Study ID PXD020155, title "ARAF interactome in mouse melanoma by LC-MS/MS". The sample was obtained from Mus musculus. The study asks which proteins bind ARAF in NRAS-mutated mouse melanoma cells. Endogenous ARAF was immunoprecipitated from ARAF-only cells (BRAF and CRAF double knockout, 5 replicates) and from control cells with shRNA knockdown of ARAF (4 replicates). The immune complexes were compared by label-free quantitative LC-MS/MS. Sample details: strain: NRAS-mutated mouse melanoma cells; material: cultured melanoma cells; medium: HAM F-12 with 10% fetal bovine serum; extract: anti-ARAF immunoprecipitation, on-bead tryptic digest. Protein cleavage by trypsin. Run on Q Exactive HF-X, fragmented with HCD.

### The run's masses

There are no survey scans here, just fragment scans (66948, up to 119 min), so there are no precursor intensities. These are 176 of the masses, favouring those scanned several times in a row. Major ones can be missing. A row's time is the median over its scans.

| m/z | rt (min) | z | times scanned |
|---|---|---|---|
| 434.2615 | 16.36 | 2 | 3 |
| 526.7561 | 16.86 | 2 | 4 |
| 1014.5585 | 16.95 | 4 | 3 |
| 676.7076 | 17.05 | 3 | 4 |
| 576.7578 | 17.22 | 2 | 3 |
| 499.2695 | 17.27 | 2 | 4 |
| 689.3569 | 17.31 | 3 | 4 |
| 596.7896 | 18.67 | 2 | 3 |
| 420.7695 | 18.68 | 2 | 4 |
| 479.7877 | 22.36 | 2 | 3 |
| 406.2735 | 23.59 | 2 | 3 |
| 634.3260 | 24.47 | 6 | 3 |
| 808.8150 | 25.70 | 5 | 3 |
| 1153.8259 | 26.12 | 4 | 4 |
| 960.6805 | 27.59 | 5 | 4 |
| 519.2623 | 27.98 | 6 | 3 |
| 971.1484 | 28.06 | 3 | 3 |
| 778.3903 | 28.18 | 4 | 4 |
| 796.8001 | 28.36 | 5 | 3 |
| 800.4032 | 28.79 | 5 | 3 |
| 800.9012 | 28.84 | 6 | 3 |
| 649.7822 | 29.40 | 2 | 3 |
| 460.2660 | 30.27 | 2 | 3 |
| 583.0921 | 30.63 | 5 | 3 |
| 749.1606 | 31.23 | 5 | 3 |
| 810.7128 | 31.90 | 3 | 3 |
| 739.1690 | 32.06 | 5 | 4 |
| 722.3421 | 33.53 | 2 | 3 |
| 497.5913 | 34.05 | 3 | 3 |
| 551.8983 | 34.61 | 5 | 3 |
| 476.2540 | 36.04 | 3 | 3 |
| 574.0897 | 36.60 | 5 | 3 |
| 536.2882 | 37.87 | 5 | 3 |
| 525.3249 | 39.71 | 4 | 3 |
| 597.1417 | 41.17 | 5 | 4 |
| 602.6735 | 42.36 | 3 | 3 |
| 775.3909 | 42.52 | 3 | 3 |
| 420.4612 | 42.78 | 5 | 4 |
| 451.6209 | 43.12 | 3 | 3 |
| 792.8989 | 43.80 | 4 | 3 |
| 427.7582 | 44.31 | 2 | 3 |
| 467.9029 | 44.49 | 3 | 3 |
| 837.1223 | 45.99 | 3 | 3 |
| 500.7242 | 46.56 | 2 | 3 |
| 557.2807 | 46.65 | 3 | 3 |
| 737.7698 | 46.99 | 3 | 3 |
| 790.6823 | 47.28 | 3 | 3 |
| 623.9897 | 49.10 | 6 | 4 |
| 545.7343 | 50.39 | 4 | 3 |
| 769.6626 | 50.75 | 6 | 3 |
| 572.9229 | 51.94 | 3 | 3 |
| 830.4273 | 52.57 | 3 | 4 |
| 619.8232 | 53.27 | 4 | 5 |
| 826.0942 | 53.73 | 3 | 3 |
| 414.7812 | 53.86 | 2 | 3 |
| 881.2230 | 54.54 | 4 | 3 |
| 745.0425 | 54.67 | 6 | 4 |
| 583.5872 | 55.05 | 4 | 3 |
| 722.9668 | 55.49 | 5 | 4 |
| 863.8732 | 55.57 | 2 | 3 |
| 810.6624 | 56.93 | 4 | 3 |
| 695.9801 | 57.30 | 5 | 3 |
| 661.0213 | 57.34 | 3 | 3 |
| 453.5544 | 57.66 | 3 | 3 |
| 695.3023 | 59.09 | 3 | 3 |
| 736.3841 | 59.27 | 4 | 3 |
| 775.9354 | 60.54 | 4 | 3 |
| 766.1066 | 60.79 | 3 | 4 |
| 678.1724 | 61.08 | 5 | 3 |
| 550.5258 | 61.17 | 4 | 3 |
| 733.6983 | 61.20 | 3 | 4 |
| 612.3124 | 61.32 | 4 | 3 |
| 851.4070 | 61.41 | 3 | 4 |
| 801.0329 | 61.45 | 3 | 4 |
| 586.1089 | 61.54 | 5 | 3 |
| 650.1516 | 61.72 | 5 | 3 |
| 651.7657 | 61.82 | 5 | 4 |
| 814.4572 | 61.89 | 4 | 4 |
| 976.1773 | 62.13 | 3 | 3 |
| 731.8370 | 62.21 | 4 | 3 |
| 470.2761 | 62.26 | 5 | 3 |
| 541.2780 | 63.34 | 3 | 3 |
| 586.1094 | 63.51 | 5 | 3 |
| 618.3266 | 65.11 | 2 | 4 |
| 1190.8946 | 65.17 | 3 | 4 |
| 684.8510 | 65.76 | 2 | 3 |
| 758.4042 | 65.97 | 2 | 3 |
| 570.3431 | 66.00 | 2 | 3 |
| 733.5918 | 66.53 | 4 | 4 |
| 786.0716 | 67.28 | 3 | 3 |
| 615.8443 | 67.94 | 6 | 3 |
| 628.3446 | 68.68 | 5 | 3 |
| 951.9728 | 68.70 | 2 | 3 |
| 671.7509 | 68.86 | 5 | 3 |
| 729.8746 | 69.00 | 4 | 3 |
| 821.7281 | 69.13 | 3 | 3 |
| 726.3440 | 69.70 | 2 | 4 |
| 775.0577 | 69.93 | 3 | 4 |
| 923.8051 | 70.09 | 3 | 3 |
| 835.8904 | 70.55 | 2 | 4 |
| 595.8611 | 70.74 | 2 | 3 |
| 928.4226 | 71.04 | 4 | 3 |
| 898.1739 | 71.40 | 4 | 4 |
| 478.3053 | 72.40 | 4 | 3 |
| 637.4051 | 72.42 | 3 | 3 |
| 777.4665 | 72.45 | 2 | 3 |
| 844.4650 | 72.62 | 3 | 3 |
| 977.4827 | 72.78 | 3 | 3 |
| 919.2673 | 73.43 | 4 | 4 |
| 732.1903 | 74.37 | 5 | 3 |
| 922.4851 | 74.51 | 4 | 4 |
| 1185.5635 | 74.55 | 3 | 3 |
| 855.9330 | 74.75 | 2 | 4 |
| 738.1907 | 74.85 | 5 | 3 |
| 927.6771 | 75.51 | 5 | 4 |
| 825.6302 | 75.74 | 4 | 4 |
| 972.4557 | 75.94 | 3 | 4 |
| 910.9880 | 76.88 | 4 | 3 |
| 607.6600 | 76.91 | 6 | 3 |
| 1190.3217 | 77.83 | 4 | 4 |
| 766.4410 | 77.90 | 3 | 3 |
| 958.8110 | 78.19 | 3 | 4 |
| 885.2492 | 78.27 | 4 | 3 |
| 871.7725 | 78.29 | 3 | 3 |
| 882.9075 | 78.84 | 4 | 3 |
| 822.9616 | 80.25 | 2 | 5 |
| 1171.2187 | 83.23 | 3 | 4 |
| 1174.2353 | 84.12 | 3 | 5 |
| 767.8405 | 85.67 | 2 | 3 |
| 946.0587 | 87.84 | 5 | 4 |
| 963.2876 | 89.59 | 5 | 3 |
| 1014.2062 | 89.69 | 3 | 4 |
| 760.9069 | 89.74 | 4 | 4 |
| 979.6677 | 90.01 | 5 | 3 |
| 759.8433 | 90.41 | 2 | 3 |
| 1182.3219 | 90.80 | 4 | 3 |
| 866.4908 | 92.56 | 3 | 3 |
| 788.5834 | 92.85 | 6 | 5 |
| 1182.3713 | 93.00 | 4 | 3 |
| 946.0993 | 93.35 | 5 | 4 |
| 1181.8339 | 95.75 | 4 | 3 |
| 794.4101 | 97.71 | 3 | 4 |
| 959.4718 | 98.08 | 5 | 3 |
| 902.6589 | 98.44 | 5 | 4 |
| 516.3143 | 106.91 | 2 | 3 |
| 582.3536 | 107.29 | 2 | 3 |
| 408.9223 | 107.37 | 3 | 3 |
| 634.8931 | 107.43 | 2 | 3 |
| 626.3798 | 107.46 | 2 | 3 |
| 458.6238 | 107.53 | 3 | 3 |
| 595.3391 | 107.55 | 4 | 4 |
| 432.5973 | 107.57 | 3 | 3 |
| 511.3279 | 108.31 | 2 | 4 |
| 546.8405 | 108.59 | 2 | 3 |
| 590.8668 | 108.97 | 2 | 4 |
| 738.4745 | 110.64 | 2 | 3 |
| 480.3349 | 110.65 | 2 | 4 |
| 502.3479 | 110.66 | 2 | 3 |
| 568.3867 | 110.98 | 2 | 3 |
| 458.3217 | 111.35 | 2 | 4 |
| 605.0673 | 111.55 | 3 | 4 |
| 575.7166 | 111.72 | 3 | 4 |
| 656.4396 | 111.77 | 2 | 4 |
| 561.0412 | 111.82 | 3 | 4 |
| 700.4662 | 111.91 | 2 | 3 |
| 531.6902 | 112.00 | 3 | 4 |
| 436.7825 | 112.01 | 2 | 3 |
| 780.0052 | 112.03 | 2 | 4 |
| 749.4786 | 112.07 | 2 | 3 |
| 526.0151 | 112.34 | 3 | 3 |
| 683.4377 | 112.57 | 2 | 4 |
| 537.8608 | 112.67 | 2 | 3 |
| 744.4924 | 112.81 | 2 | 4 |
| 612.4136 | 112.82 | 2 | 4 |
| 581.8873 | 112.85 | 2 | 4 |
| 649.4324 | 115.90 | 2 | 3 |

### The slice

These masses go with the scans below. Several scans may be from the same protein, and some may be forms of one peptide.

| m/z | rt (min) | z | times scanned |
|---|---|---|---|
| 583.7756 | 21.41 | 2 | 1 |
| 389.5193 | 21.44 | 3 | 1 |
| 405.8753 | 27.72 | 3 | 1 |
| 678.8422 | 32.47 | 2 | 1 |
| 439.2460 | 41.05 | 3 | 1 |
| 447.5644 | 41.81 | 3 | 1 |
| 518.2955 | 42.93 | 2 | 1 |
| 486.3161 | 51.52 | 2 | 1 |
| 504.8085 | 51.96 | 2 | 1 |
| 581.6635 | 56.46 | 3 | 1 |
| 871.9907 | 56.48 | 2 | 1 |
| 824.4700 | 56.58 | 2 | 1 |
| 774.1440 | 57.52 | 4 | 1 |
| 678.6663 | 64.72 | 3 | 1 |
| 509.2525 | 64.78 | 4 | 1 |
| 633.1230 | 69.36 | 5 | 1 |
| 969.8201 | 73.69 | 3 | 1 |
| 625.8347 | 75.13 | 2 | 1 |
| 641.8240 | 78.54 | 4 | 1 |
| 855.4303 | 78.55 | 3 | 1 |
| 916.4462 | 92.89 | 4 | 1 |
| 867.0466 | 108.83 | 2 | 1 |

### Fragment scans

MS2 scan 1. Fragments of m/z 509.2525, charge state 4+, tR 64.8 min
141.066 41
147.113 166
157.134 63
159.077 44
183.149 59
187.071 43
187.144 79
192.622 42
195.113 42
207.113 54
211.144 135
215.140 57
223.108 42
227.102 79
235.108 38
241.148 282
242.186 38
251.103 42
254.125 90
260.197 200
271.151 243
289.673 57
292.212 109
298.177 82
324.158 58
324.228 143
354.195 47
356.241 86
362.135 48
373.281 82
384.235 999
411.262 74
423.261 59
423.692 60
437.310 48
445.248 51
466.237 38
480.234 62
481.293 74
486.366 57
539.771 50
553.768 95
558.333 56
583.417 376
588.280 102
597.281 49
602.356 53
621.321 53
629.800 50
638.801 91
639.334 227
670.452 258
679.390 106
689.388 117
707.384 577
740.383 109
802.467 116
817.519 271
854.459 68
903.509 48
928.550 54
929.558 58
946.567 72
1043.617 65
Peptide: KDAEMDRIFSTTESYLK (99%)
From: Nuclear cap-binding protein subunit 1 (Ncbp1, Q3UYV9)
Interpreted peaks: 147.113 [y(1)] | 227.102 [b(2)-NH3] | 242.186 [y(2)-H2O] | 260.197 [y(2)] | 423.261 [y(3)] | 423.692 [b(7)^2+] | 480.234 [b(8)^2+] | 553.768 [b(9)^2+] | 588.280 [b(10)-H2O^2+] | 597.281 [b(10)^2+] | 621.321 [y(5)-H2O] | 638.801 [b(11)-H2O^2+] | 639.334 [y(5)] | 740.383 [y(6)]
Further peaks fit a co-eluting peptide: NRLPPEFSPLIIK (3+), giving 271.151 [b(2)] | 373.281 [y(3)] | 384.235 [b(3)] | 486.366 [y(4)] | 583.417 [y(5)] | 670.452 [y(6)] | 707.384 [b(6)] | 817.519 [y(7)] | 1043.617 [y(9)]

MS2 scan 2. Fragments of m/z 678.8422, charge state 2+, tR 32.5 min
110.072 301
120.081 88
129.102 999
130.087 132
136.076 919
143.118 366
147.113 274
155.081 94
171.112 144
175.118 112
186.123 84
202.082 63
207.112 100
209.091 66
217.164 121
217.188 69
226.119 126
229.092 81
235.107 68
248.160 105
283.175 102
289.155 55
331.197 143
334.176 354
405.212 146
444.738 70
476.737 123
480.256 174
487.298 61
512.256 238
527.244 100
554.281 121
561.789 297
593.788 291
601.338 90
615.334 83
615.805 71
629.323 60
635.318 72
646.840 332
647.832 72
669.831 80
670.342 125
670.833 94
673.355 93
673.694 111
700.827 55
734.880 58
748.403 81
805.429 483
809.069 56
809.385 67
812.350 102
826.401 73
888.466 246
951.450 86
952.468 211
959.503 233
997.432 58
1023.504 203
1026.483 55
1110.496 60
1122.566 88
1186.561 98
Peptide: GIYAM[Oxidation]GFNRPSK (99%)
From: ATP-dependent RNA helicase DDX25 (Ddx25, Q9QY15)
Interpreted peaks: 120.081 [imm F] | 129.102 [y(1)-H2O] | 130.087 [y(1)-NH3] | 136.076 [imm Y] | 143.118 [a(2)] | 147.113 [y(1)] | 171.112 [b(2)] | 207.112 [int(YA-CO)] | 235.107 [int(YA)] | 331.197 [y(3)] | 334.176 [b(3)] | 405.212 [b(4)] | 444.738 [y(8)-CH4SO^2+] | 476.737 [y(8)^2+] | 480.256 [y(9)-CH4SO^2+] | 487.298 [y(4)] | 512.256 [y(9)^2+] | 561.789 [y(10)-CH4SO^2+] | 593.788 [y(10)^2+] | 601.338 [y(5)] | 646.840 [precursor-CH4SO^2+] | 669.831 [precursor-H2O^2+] | 748.403 [y(6)] | 805.429 [y(7)] | 888.466 [y(8)-CH4SO] | 952.468 [y(8)] | 959.503 [y(9)-CH4SO] | 1023.504 [y(9)] | 1026.483 [b(9)] | 1122.566 [y(10)-CH4SO] | 1186.561 [y(10)]

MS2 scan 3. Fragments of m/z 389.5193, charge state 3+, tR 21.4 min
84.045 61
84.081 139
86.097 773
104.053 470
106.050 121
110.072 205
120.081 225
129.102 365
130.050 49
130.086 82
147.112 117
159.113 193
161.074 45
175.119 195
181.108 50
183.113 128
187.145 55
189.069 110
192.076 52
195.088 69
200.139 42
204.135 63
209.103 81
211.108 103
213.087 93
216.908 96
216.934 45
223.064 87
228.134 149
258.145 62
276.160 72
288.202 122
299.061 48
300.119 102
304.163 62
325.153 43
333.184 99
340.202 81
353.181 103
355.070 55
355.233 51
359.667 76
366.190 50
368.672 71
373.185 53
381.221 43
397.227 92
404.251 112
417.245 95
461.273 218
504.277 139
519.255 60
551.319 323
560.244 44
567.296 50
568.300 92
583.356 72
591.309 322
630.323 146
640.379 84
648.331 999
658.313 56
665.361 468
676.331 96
Peptide: SVTHSHSLPDS (90%)
From: Mediator of RNA polymerase II transcription subunit 21 (Med21, Q9CQ39)
Interpreted peaks: 86.097 [imm L/I] | 106.050 [y(1)] | 110.072 [imm H] | 159.113 [a(2)] | 300.119 [y(3)-H2O] | 325.153 [b(6)^2+] | 359.667 [b(7)-H2O^2+] | 368.672 [b(7)^2+]
Further peaks fit a co-eluting peptide: MGSSLER (2+), giving 175.119 [y(1)] | 189.069 [b(2)] | 304.163 [y(2)] | 417.245 [y(3)] | 504.277 [y(4)] | 591.309 [y(5)] | 648.331 [y(6)]

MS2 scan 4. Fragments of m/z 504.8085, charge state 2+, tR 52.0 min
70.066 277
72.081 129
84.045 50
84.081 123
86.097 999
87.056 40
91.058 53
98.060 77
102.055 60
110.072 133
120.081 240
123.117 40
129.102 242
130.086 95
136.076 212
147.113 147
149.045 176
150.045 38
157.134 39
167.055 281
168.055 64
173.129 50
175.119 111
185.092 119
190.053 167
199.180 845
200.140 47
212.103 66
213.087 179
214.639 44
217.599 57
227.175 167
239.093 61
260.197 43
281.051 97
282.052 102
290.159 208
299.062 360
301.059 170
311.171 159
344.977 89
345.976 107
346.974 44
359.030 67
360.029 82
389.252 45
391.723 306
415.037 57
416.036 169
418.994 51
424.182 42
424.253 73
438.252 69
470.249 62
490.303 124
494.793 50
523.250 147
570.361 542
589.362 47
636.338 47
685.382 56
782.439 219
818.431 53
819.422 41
Peptide: IIPDPNVIK (99%)
From: ATP-dependent RNA helicase DDX25 (Ddx25, Q9QY15)
Interpreted peaks: 70.066 [imm P] | 72.081 [imm V] | 84.081 [imm K-NH3] | 86.097 [imm L/I] | 87.056 [imm N] | 129.102 [y(1)-H2O] | 130.086 [y(1)-NH3] | 147.113 [y(1)] | 185.092 [int(PD-CO)] | 199.180 [a(2)] | 212.103 [int(PN)] | 213.087 [int(PD)] | 227.175 [b(2)] | 260.197 [y(2)] | 311.171 [int(PNV)] | 391.723 [y(7)^2+] | 424.182 [int(PDPN)] | 424.253 [int(PNVI)] | 523.250 [int(PDPNV)] | 570.361 [y(5)] | 636.338 [int(PDPNVI)] | 685.382 [y(6)] | 782.439 [y(7)]

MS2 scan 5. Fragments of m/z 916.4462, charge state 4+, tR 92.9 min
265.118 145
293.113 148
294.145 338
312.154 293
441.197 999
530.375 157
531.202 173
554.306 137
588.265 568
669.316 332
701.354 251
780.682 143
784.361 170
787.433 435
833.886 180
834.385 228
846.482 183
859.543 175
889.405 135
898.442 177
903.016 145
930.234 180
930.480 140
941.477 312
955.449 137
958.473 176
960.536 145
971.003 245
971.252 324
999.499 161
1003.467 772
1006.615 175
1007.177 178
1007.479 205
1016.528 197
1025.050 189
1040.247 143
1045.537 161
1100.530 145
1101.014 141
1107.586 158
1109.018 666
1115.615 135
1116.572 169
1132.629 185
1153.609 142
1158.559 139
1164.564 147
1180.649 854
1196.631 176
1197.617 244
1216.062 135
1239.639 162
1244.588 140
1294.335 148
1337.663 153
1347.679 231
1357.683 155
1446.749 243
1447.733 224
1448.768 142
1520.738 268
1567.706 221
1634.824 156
Peptide: ATNDEIFSILKDVPNPNQVDDDDEGFRFNPLK (90%)
From: Nuclear cap-binding protein subunit 1 (Ncbp1, Q3UYV9)
Interpreted peaks: 312.154 [int(DVP)] | 531.202 [b(5)] | 554.306 [y(9)^2+] | 669.316 [y(11)^2+] | 784.361 [y(13)^2+] | 833.886 [y(14)^2+] | 834.385 [y(14)^2+ isotope] | 889.405 [y(15)-NH3^2+] | 1003.467 [y(17)^2+] | 1007.177 [y(26)^3+] | 1107.586 [y(9)] | 1109.018 [y(19)^2+] | 1158.559 [y(20)^2+] | 1216.062 [y(21)^2+] | 1337.663 [y(11)] | 1347.679 [b(12)] | 1446.749 [b(13)] | 1567.706 [y(13)]

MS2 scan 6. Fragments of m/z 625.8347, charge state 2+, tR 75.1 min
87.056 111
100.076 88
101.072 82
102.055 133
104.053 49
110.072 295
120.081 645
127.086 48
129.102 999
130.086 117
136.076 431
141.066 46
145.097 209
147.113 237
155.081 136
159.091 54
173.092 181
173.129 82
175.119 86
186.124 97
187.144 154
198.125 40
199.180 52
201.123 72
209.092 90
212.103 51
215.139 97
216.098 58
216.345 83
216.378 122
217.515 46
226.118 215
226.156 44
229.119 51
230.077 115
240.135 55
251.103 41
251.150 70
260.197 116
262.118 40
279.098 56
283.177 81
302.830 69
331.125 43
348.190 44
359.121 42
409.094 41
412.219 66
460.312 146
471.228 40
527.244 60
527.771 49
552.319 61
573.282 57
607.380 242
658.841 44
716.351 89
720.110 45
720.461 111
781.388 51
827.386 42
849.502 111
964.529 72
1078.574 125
Peptide: ATNDEIFSILK (99%)
From: Nuclear cap-binding protein subunit 1 (Ncbp1, Q3UYV9)
Interpreted peaks: 87.056 [imm N] | 102.055 [imm E] | 120.081 [imm F] | 129.102 [y(1)-H2O] | 130.086 [y(1)-NH3] | 145.097 [a(2)] | 147.113 [y(1)] | 155.081 [b(2)-H2O] | 173.092 [b(2)] | 260.197 [y(2)] | 331.125 [int(TND)] | 348.190 [int(IFS)] | 359.121 [int(NDE)] | 460.312 [y(4)] | 607.380 [y(5)] | 720.461 [y(6)] | 849.502 [y(7)] | 964.529 [y(8)] | 1078.574 [y(9)]

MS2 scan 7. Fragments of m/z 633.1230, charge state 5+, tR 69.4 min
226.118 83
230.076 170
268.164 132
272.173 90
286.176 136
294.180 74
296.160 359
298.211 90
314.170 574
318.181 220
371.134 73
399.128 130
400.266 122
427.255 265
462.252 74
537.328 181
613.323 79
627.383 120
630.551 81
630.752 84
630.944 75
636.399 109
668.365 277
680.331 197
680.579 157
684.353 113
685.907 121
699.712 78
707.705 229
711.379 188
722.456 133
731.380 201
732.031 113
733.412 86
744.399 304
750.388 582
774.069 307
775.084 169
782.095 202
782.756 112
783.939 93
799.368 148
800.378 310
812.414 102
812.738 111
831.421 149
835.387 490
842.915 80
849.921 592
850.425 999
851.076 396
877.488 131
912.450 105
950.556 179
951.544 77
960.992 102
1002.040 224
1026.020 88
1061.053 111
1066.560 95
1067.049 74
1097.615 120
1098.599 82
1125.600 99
Peptide: [Acetyl]-ASLLWGGDAGAAESERLNSHFSNLVHPRK (99%)
From: ATP-dependent RNA helicase DDX25 (Ddx25, Q9QY15)
Interpreted peaks: 230.076 [int(GGD)] | 286.176 [a(3)] | 296.160 [b(3)-H2O] | 314.170 [b(3)] | 400.266 [y(3)] | 427.255 [b(4)] | 537.328 [y(4)] | 613.323 [b(5)] | 636.399 [y(5)] | 707.705 [y(18)^3+] | 731.380 [y(19)^3+] | 750.388 [y(20)^3+] | 774.069 [y(21)^3+] | 812.414 [y(22)^3+] | 831.421 [y(23)^3+] | 850.425 [y(24)^3+] | 912.450 [y(25)^3+] | 950.556 [y(8)] | 1061.053 [y(18)^2+] | 1097.615 [y(9)]

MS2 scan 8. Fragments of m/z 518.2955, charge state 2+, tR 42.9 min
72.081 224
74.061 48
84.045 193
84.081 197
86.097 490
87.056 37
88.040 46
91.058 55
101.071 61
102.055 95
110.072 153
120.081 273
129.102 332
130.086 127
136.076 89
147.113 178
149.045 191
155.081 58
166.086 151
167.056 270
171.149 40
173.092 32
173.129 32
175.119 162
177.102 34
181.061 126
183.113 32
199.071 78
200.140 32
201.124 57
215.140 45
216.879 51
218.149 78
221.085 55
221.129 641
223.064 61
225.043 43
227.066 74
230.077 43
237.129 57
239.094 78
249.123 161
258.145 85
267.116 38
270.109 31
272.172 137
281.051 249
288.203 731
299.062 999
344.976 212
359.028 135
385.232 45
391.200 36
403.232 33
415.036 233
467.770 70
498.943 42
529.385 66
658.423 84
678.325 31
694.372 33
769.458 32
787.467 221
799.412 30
Peptide: TFEELRLK (98%)
From: ATP-dependent RNA helicase DDX25 (Ddx25, Q9QY15)
Interpreted peaks: 74.061 [a(1)] | 84.045 [imm E-H2O] | 84.081 [imm K-NH3] | 86.097 [imm L/I] | 102.055 [imm E] | 120.081 [imm F] | 129.102 [y(1)-H2O] | 130.086 [y(1)-NH3] | 147.113 [y(1)] | 221.129 [a(2)] | 249.123 [b(2)] | 385.232 [y(6)-H2O^2+] | 467.770 [y(7)^2+] | 529.385 [y(4)] | 658.423 [y(5)] | 769.458 [y(6)-H2O] | 787.467 [y(6)]

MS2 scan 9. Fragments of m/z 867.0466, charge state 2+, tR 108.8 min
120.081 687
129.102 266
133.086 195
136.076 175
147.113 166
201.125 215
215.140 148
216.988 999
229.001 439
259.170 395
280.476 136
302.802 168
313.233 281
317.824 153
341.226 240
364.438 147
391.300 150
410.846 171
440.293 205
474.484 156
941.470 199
Peptide: unidentified

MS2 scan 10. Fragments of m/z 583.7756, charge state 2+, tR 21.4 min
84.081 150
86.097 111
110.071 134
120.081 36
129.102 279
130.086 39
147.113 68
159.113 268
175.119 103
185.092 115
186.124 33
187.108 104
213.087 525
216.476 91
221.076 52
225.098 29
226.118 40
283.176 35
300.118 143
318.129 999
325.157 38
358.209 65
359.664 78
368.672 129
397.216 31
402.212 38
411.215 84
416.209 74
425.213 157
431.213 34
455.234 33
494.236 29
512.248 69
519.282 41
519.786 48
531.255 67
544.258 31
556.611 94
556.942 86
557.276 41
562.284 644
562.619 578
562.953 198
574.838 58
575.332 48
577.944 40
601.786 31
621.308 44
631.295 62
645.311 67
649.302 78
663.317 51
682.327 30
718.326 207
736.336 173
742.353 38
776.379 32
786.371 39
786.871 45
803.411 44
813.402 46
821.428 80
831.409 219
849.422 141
Peptide: SVTHSHSLPDS (99%)
From: Mediator of RNA polymerase II transcription subunit 21 (Med21, Q9CQ39)
Interpreted peaks: 86.097 [imm L/I] | 110.071 [imm H] | 159.113 [a(2)] | 185.092 [int(PD-CO)] | 187.108 [b(2)] | 213.087 [int(PD)] | 221.076 [y(2)] | 225.098 [int(HS)] | 300.118 [y(3)-H2O] | 318.129 [y(3)] | 325.157 [b(6)^2+] | 359.664 [b(7)-H2O^2+] | 368.672 [b(7)^2+] | 416.209 [b(8)-H2O^2+] | 425.213 [b(4)] | 431.213 [y(4)] | 494.236 [b(5)-H2O] | 512.248 [b(5)] | 531.255 [b(10)^2+] | 621.308 [a(6)] | 631.295 [b(6)-H2O] | 649.302 [b(6)] | 718.326 [b(7)-H2O] | 736.336 [b(7)] | 821.428 [a(8)] | 831.409 [b(8)-H2O] | 849.422 [b(8)]

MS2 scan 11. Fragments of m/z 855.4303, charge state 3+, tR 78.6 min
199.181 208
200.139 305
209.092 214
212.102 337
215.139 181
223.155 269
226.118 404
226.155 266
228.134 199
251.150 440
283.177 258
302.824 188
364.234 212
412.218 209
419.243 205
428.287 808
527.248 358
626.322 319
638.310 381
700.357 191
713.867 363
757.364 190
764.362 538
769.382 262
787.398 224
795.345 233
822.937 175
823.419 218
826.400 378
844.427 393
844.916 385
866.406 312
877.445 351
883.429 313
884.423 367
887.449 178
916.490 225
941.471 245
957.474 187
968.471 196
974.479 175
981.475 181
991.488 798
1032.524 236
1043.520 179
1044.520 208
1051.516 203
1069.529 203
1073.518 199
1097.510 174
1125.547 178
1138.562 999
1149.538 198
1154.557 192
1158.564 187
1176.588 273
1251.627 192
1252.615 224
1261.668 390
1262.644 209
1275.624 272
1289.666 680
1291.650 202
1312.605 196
Peptide: GSAGPMRLYVGSLHFNITEDMLR (90%)
From: RNA-binding protein 39 (Rbm39, Q8VH51)
Interpreted peaks: 226.118 [int(AGP)] | 419.243 [y(3)] | 638.310 [y(10)^2+] | 713.867 [b(14)^2+] | 764.362 [y(6)] | 787.398 [b(15)^2+] | 844.427 [b(16)^2+] | 877.445 [y(7)] | 974.479 [y(8)-NH3] | 991.488 [y(8)] | 1032.524 [b(10)] | 1073.518 [b(20)^2+] | 1138.562 [y(9)] | 1158.564 [b(12)-H2O] | 1176.588 [b(12)] | 1261.668 [a(13)] | 1275.624 [y(10)] | 1289.666 [b(13)]

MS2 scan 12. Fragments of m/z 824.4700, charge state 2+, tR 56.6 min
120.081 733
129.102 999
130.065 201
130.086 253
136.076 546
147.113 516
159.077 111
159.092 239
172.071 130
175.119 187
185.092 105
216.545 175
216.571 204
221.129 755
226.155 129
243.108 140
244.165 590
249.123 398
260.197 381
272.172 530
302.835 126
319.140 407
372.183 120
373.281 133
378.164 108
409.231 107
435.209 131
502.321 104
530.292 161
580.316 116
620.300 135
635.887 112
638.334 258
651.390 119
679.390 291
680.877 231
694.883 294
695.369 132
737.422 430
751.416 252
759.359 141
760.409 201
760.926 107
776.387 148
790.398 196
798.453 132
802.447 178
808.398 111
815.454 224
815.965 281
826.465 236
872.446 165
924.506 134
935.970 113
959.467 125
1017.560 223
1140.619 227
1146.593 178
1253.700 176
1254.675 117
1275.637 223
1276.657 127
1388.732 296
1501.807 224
Peptide: TFEELRLKEELLK (99%)
From: ATP-dependent RNA helicase DDX25 (Ddx25, Q9QY15)
Interpreted peaks: 120.081 [imm F] | 129.102 [y(1)-H2O] | 130.086 [y(1)-NH3] | 147.113 [y(1)] | 221.129 [a(2)] | 249.123 [b(2)] | 260.197 [y(2)] | 373.281 [y(3)] | 378.164 [b(3)] | 502.321 [y(4)] | 620.300 [b(5)] | 635.887 [y(10)^2+] | 638.334 [b(10)^2+] | 694.883 [b(11)^2+] | 751.416 [b(12)^2+] | 759.359 [b(6)-NH3] | 776.387 [b(6)] | 815.454 [precursor-H2O^2+] | 815.965 [precursor-NH3^2+] | 872.446 [b(7)-NH3] | 1017.560 [b(8)] | 1146.593 [b(9)] | 1275.637 [b(10)] | 1388.732 [b(11)] | 1501.807 [b(12)]

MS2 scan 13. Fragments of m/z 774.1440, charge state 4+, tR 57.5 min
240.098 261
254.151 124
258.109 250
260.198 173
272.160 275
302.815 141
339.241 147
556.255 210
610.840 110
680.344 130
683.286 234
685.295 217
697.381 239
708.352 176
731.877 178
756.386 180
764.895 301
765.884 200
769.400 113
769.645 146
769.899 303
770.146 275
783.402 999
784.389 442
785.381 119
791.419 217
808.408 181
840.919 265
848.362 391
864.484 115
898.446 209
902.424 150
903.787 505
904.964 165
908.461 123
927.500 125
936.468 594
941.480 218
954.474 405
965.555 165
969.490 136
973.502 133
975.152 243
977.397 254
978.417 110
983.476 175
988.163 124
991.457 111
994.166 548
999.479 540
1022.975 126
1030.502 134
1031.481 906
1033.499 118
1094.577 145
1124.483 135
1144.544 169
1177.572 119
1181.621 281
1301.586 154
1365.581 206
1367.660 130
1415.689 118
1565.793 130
Peptide: LGTINERPEFQKDPTWSETGDRYLLK (90%)
From: PAN2-PAN3 deadenylation complex subunit Pan3 (Pan3, Q640Q5)
Interpreted peaks: 254.151 [b(3)-H2O] | 260.198 [y(2)] | 272.160 [b(3)] | 756.386 [b(13)-NH3^2+] | 764.895 [b(13)^2+] | 769.645 [precursor-H2O^4+] | 769.899 [precursor-NH3^4+] | 770.146 [precursor-NH3^4+ isotope] | 783.402 [y(13)^2+] | 840.919 [y(14)^2+] | 864.484 [y(7)] | 903.787 [y(22)^3+] | 904.964 [y(15)^2+] | 941.480 [y(23)^3+] | 965.555 [y(8)] | 975.152 [y(24)^3+] | 994.166 [y(25)^3+] | 1094.577 [y(9)] | 1181.621 [y(10)] | 1565.793 [y(13)]

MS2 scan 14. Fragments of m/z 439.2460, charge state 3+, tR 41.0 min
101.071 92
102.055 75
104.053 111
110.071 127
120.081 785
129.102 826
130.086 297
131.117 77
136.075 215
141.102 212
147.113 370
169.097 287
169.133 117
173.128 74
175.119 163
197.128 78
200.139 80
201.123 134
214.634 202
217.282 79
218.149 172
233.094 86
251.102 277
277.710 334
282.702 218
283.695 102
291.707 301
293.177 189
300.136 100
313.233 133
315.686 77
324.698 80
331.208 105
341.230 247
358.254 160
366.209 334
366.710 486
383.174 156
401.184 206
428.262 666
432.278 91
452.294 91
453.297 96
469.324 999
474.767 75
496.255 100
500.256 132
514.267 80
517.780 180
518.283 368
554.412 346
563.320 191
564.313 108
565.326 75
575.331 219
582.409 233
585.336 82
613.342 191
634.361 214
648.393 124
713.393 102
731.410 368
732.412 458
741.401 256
Peptide: SQRAGLQFPVGR (99%)
From: Histone H2A.Z (H2az1, P0C0S6) (or a close relative)
Interpreted peaks: 101.071 [imm Q] | 120.081 [imm F] | 175.119 [y(1)] | 214.634 [y(4)^2+] | 331.208 [y(3)] | 428.262 [y(4)] | 500.256 [b(5)] | 575.331 [y(5)] | 613.342 [b(6)] | 741.401 [b(7)]
Further peaks fit a co-eluting peptide: RALKIPAMTIAK (3+), giving 147.113 [y(1)] | 218.149 [y(2)] | 341.230 [b(3)] | 432.278 [y(4)] | 469.324 [b(4)] | 563.320 [y(5)] | 582.409 [b(5)] | 634.361 [y(6)] | 731.410 [y(7)]

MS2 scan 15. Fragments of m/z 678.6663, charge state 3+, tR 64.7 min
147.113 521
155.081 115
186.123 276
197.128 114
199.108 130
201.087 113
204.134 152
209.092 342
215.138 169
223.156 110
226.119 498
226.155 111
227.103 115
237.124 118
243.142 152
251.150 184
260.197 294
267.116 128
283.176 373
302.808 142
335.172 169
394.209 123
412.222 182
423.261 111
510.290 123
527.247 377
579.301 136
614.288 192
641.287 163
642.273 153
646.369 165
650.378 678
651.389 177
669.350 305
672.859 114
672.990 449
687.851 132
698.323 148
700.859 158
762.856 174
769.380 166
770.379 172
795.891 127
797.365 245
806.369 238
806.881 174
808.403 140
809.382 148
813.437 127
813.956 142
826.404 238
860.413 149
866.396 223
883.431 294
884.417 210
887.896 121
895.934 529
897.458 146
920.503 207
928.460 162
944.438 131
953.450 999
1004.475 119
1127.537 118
The same neutral mass as scan 1, in a different charge state and at about the same time. The peaks in common include scan 1's y(1), y(2) and y(3).
Peptide: KDAEMDRIFSTTESYLK (99%)
From: Nuclear cap-binding protein subunit 1 (Ncbp1, Q3UYV9)
Interpreted peaks: 147.113 [y(1)] | 226.119 [b(2)-H2O] | 227.103 [b(2)-NH3] | 260.197 [y(2)] | 423.261 [y(3)] | 510.290 [y(4)] | 672.859 [y(11)^2+] | 672.990 [precursor-NH3^3+] | 698.323 [b(12)^2+] | 762.856 [b(13)^2+] | 795.891 [y(13)^2+] | 797.365 [b(14)-H2O^2+] | 806.369 [b(14)^2+] | 860.413 [y(14)^2+] | 887.896 [b(15)^2+] | 895.934 [y(15)^2+] | 928.460 [y(8)] | 944.438 [b(16)^2+] | 953.450 [y(16)^2+]

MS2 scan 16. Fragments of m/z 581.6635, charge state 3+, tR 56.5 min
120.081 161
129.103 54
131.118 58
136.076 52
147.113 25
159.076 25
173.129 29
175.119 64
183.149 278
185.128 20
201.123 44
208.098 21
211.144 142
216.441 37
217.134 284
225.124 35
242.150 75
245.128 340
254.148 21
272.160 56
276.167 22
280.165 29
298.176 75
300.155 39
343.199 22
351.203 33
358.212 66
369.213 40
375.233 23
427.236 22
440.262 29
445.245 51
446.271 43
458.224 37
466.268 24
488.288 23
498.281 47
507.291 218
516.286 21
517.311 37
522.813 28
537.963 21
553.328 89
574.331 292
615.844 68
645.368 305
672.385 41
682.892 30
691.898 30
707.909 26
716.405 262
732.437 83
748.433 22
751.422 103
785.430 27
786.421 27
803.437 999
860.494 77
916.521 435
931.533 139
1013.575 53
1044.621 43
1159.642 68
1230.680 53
Peptide: IQSALADIAQSQLKTR (99%)
From: Mediator of RNA polymerase II transcription subunit 21 (Med21, Q9CQ39)
Interpreted peaks: 175.119 [y(1)] | 225.124 [b(2)-NH3] | 242.150 [b(2)] | 276.167 [y(2)] | 358.212 [y(6)-NH3^2+] | 466.268 [y(8)^2+] | 522.813 [y(9)^2+] | 615.844 [y(11)^2+] | 672.385 [y(12)^2+] | 707.909 [y(13)^2+] | 732.437 [y(6)] | 751.422 [y(14)^2+] | 860.494 [y(7)] | 931.533 [y(8)] | 1044.621 [y(9)] | 1159.642 [y(10)] | 1230.680 [y(11)]

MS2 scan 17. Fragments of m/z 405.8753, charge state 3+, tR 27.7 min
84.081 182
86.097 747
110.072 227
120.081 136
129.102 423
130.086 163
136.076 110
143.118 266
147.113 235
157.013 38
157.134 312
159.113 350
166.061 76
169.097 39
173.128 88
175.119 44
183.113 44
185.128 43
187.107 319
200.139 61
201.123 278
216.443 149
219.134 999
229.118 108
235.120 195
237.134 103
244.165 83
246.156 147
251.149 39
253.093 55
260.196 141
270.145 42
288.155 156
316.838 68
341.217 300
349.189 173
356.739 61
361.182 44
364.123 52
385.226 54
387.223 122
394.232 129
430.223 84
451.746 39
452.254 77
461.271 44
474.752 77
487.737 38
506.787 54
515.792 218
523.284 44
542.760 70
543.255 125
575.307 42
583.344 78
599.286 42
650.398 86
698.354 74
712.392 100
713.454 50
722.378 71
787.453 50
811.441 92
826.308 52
Peptide: IQDHFNSNIK (99%)
From: ATP-dependent RNA helicase DDX25 (Ddx25, Q9QY15)
Interpreted peaks: 84.081 [imm K-NH3] | 86.097 [imm L/I] | 110.072 [imm H] | 120.081 [imm F] | 129.102 [y(1)-H2O] | 130.086 [y(1)-NH3] | 147.113 [y(1)] | 260.196 [y(2)] | 430.223 [y(7)^2+] | 461.271 [y(4)] | 487.737 [y(8)^2+] | 542.760 [y(9)-H2O^2+] | 543.255 [y(9)-NH3^2+] | 575.307 [y(5)] | 722.378 [y(6)]

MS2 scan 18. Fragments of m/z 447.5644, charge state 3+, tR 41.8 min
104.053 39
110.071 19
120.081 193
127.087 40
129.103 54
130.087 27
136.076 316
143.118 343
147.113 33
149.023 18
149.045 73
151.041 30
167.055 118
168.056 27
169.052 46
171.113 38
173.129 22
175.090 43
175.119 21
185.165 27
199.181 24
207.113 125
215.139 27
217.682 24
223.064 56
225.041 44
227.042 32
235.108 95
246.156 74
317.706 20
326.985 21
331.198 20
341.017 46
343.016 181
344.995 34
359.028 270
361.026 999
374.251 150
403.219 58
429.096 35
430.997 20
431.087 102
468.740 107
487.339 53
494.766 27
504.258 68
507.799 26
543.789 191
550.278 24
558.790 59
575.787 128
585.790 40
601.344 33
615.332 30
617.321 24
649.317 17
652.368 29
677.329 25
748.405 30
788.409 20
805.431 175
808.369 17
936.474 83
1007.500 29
Compared with scan 2, this peptide measures about 16.00 Da lighter. Shared peaks include scan 2's b(2), y(1), y(3), y(5), y(6) and y(7). Shifted by that mass, divided by the ion's charge: scan 2's y(8) to 936.474, y(8)^2+ to 468.740, y(9) to 1007.500, y(9)^2+ to 504.258, y(10)^2+ to 585.790.
Peptide: GIYAMGFNRPSK (99%)
From: ATP-dependent RNA helicase DDX25 (Ddx25, Q9QY15)
Interpreted peaks: 104.053 [imm M] | 120.081 [imm F] | 129.103 [y(1)-H2O] | 130.087 [y(1)-NH3] | 136.076 [imm Y] | 143.118 [a(2)] | 147.113 [y(1)] | 171.113 [b(2)] | 331.198 [y(3)] | 403.219 [y(7)^2+] | 468.740 [y(8)^2+] | 504.258 [y(9)^2+] | 585.790 [y(10)^2+] | 601.344 [y(5)] | 748.405 [y(6)] | 788.409 [y(7)-NH3] | 805.431 [y(7)] | 936.474 [y(8)] | 1007.500 [y(9)]

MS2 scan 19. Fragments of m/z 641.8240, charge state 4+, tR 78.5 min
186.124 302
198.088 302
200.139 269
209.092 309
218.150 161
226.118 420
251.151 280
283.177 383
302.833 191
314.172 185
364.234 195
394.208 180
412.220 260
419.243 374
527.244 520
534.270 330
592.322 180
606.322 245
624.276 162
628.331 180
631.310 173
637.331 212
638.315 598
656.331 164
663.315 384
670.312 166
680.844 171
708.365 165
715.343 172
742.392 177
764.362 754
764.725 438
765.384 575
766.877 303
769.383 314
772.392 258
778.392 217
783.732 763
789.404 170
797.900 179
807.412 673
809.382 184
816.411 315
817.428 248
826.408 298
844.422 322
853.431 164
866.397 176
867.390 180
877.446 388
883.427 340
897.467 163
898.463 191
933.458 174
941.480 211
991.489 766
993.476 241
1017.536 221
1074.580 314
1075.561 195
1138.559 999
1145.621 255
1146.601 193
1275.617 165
The same neutral mass as scan 11, at another charge and at about the same time. Recurring here: that scan's b(16)^2+, y(3), y(6), y(7), y(8), y(9), y(10) and y(10)^2+.
Peptide: GSAGPMRLYVGSLHFNITEDMLR (99%)
From: RNA-binding protein 39 (Rbm39, Q8VH51)
Interpreted peaks: 198.088 [b(3)-H2O] | 226.118 [int(AGP)] | 251.151 [int(LH)] | 419.243 [y(3)] | 534.270 [y(4)] | 638.315 [y(10)^2+] | 663.315 [y(5)] | 764.362 [y(6)] | 764.725 [y(19)^3+] | 766.877 [y(13)^2+] | 778.392 [b(15)-H2O^2+] | 783.732 [y(20)^3+] | 807.412 [y(21)^3+] | 816.411 [y(14)^2+] | 844.422 [b(16)^2+] | 877.446 [y(7)] | 933.458 [b(9)] | 991.489 [y(8)] | 1138.559 [y(9)] | 1275.617 [y(10)]

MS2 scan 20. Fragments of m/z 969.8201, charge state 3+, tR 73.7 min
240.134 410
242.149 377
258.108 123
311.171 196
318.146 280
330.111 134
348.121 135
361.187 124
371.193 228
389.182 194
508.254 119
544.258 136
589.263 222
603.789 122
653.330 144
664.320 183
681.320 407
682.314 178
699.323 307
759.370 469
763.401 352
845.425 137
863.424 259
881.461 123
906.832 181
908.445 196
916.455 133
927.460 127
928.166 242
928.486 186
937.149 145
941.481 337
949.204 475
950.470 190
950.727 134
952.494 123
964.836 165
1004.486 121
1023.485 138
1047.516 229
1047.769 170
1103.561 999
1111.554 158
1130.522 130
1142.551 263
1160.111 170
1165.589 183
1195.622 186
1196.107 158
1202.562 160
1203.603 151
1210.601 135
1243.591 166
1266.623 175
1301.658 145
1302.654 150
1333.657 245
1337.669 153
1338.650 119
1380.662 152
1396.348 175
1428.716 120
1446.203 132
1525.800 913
Peptide: IQEM[Oxidation]ALPMMLAHPPQNLIAQSQSGTGK (90%)
From: ATP-dependent RNA helicase DDX25 (Ddx25, Q9QY15)
Interpreted peaks: 242.149 [b(2)] | 330.111 [int(EM[Oxidation]A-H2O)] | 348.121 [int(EM[Oxidation]A)] | 371.193 [b(3)] | 544.258 [int(PMMLA)] | 589.263 [b(5)] | 664.320 [y(7)] | 681.320 [int(PMMLAH)] | 763.401 [y(15)^2+] | 863.424 [y(9)] | 1103.561 [y(21)^2+] | 1160.111 [y(22)^2+] | 1195.622 [y(23)^2+] | 1301.658 [y(25)-CH4SO^2+] | 1333.657 [y(25)^2+] | 1525.800 [y(15)]

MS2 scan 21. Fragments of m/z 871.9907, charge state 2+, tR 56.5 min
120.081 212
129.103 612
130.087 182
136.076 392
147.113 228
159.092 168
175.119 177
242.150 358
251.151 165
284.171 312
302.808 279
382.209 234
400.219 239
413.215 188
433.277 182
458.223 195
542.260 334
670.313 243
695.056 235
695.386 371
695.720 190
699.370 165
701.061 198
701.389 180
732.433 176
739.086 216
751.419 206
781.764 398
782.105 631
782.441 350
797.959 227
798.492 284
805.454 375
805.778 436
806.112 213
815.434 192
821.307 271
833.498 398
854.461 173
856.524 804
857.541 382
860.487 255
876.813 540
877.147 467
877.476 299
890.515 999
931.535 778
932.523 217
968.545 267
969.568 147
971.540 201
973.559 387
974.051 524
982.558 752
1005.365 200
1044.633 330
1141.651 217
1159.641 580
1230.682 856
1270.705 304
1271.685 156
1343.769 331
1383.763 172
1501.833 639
The same neutral mass as scan 16, in a different charge state and at about the same time. Recurring here: that scan's y(1), y(6), y(7), y(8), y(9), y(10), y(11) and y(14)^2+.
Peptide: IQSALADIAQSQLKTR (99%)
From: Mediator of RNA polymerase II transcription subunit 21 (Med21, Q9CQ39)
Interpreted peaks: 175.119 [y(1)] | 242.150 [b(2)] | 382.209 [b(4)-H2O] | 400.219 [b(4)] | 699.370 [b(7)] | 732.433 [y(6)] | 751.419 [y(14)^2+] | 860.487 [y(7)] | 931.535 [y(8)] | 1044.633 [y(9)] | 1141.651 [y(10)-H2O] | 1159.641 [y(10)] | 1230.682 [y(11)] | 1343.769 [y(12)] | 1501.833 [y(14)]

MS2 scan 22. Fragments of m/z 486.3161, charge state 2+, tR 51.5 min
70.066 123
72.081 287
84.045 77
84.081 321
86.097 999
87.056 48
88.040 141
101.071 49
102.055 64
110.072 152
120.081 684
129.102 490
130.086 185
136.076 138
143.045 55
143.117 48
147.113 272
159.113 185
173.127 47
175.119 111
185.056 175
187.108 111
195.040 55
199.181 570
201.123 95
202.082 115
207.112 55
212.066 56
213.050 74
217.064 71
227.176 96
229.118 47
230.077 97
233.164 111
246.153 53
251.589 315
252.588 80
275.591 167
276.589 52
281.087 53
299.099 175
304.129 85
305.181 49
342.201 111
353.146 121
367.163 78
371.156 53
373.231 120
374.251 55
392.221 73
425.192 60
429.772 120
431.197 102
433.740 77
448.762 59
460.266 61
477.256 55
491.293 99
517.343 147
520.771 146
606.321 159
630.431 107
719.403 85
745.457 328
Peptide: LIDLTKIR (99%)
From: ATP-dependent RNA helicase DDX25 (Ddx25, Q9QY15)
Interpreted peaks: 84.081 [imm K-NH3] | 86.097 [imm L/I] | 88.040 [imm D] | 175.119 [y(1)] | 199.181 [a(2)] | 227.176 [b(2)] | 342.201 [b(3)] | 373.231 [y(6)^2+] | 429.772 [y(7)^2+] | 517.343 [y(4)] | 630.431 [y(5)] | 745.457 [y(6)]

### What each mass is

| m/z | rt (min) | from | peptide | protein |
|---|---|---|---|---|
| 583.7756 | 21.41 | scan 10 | SVTHSHSLPDS | Med21 |
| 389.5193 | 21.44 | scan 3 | SVTHSHSLPDS | Med21 |
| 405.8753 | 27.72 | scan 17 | IQDHFNSNIK | Ddx25 |
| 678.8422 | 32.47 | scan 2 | GIYAM[Oxidation]GFNRPSK | Ddx25 |
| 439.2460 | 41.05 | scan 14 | SQRAGLQFPVGR | H2az1 (or a close relative) |
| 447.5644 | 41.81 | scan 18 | GIYAMGFNRPSK | Ddx25 |
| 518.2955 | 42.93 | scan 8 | TFEELRLK | Ddx25 |
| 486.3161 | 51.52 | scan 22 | LIDLTKIR | Ddx25 |
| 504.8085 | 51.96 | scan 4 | IIPDPNVIK | Ddx25 |
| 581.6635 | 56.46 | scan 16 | IQSALADIAQSQLKTR | Med21 |
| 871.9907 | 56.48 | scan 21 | IQSALADIAQSQLKTR | Med21 |
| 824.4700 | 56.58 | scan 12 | TFEELRLKEELLK | Ddx25 |
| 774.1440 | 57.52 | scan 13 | LGTINERPEFQKDPTWSETGDRYLLK | Pan3 |
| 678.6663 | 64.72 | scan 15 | KDAEMDRIFSTTESYLK | Ncbp1 |
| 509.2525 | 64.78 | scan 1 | KDAEMDRIFSTTESYLK | Ncbp1 |
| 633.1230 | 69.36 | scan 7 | [Acetyl]-ASLLWGGDAGAAESERLNSHFSNLVHPRK | Ddx25 |
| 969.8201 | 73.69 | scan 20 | IQEM[Oxidation]ALPMMLAHPPQNLIAQSQSGTGK | Ddx25 |
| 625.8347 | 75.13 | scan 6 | ATNDEIFSILK | Ncbp1 |
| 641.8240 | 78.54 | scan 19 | GSAGPMRLYVGSLHFNITEDMLR | Rbm39 |
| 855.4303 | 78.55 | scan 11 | GSAGPMRLYVGSLHFNITEDMLR | Rbm39 |
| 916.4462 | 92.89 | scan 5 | ATNDEIFSILKDVPNPNQVDDDDEGFRFNPLK | Ncbp1 |
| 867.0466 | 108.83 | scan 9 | no label | - |

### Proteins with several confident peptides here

- Scans 1, 5, 6 and 15: 3 peptides of Nuclear cap-binding protein subunit 1 (Ncbp1, Q3UYV9). These scans cover residues 188-204 and 512-543 of its 790 residues.
- Scans 2, 4, 7, 8, 12, 17, 18, 20 and 22: 8 peptides of ATP-dependent RNA helicase DDX25 (Ddx25, Q9QY15). These scans cover residues 2-30, 99-150, 236-243, 294-302 and 460-469 of its 484 residues.
- Scans 3, 10, 16 and 21: 2 peptides of Mediator of RNA polymerase II transcription subunit 21 (Med21, Q9CQ39). These scans cover residues 118-144 of its 144 residues.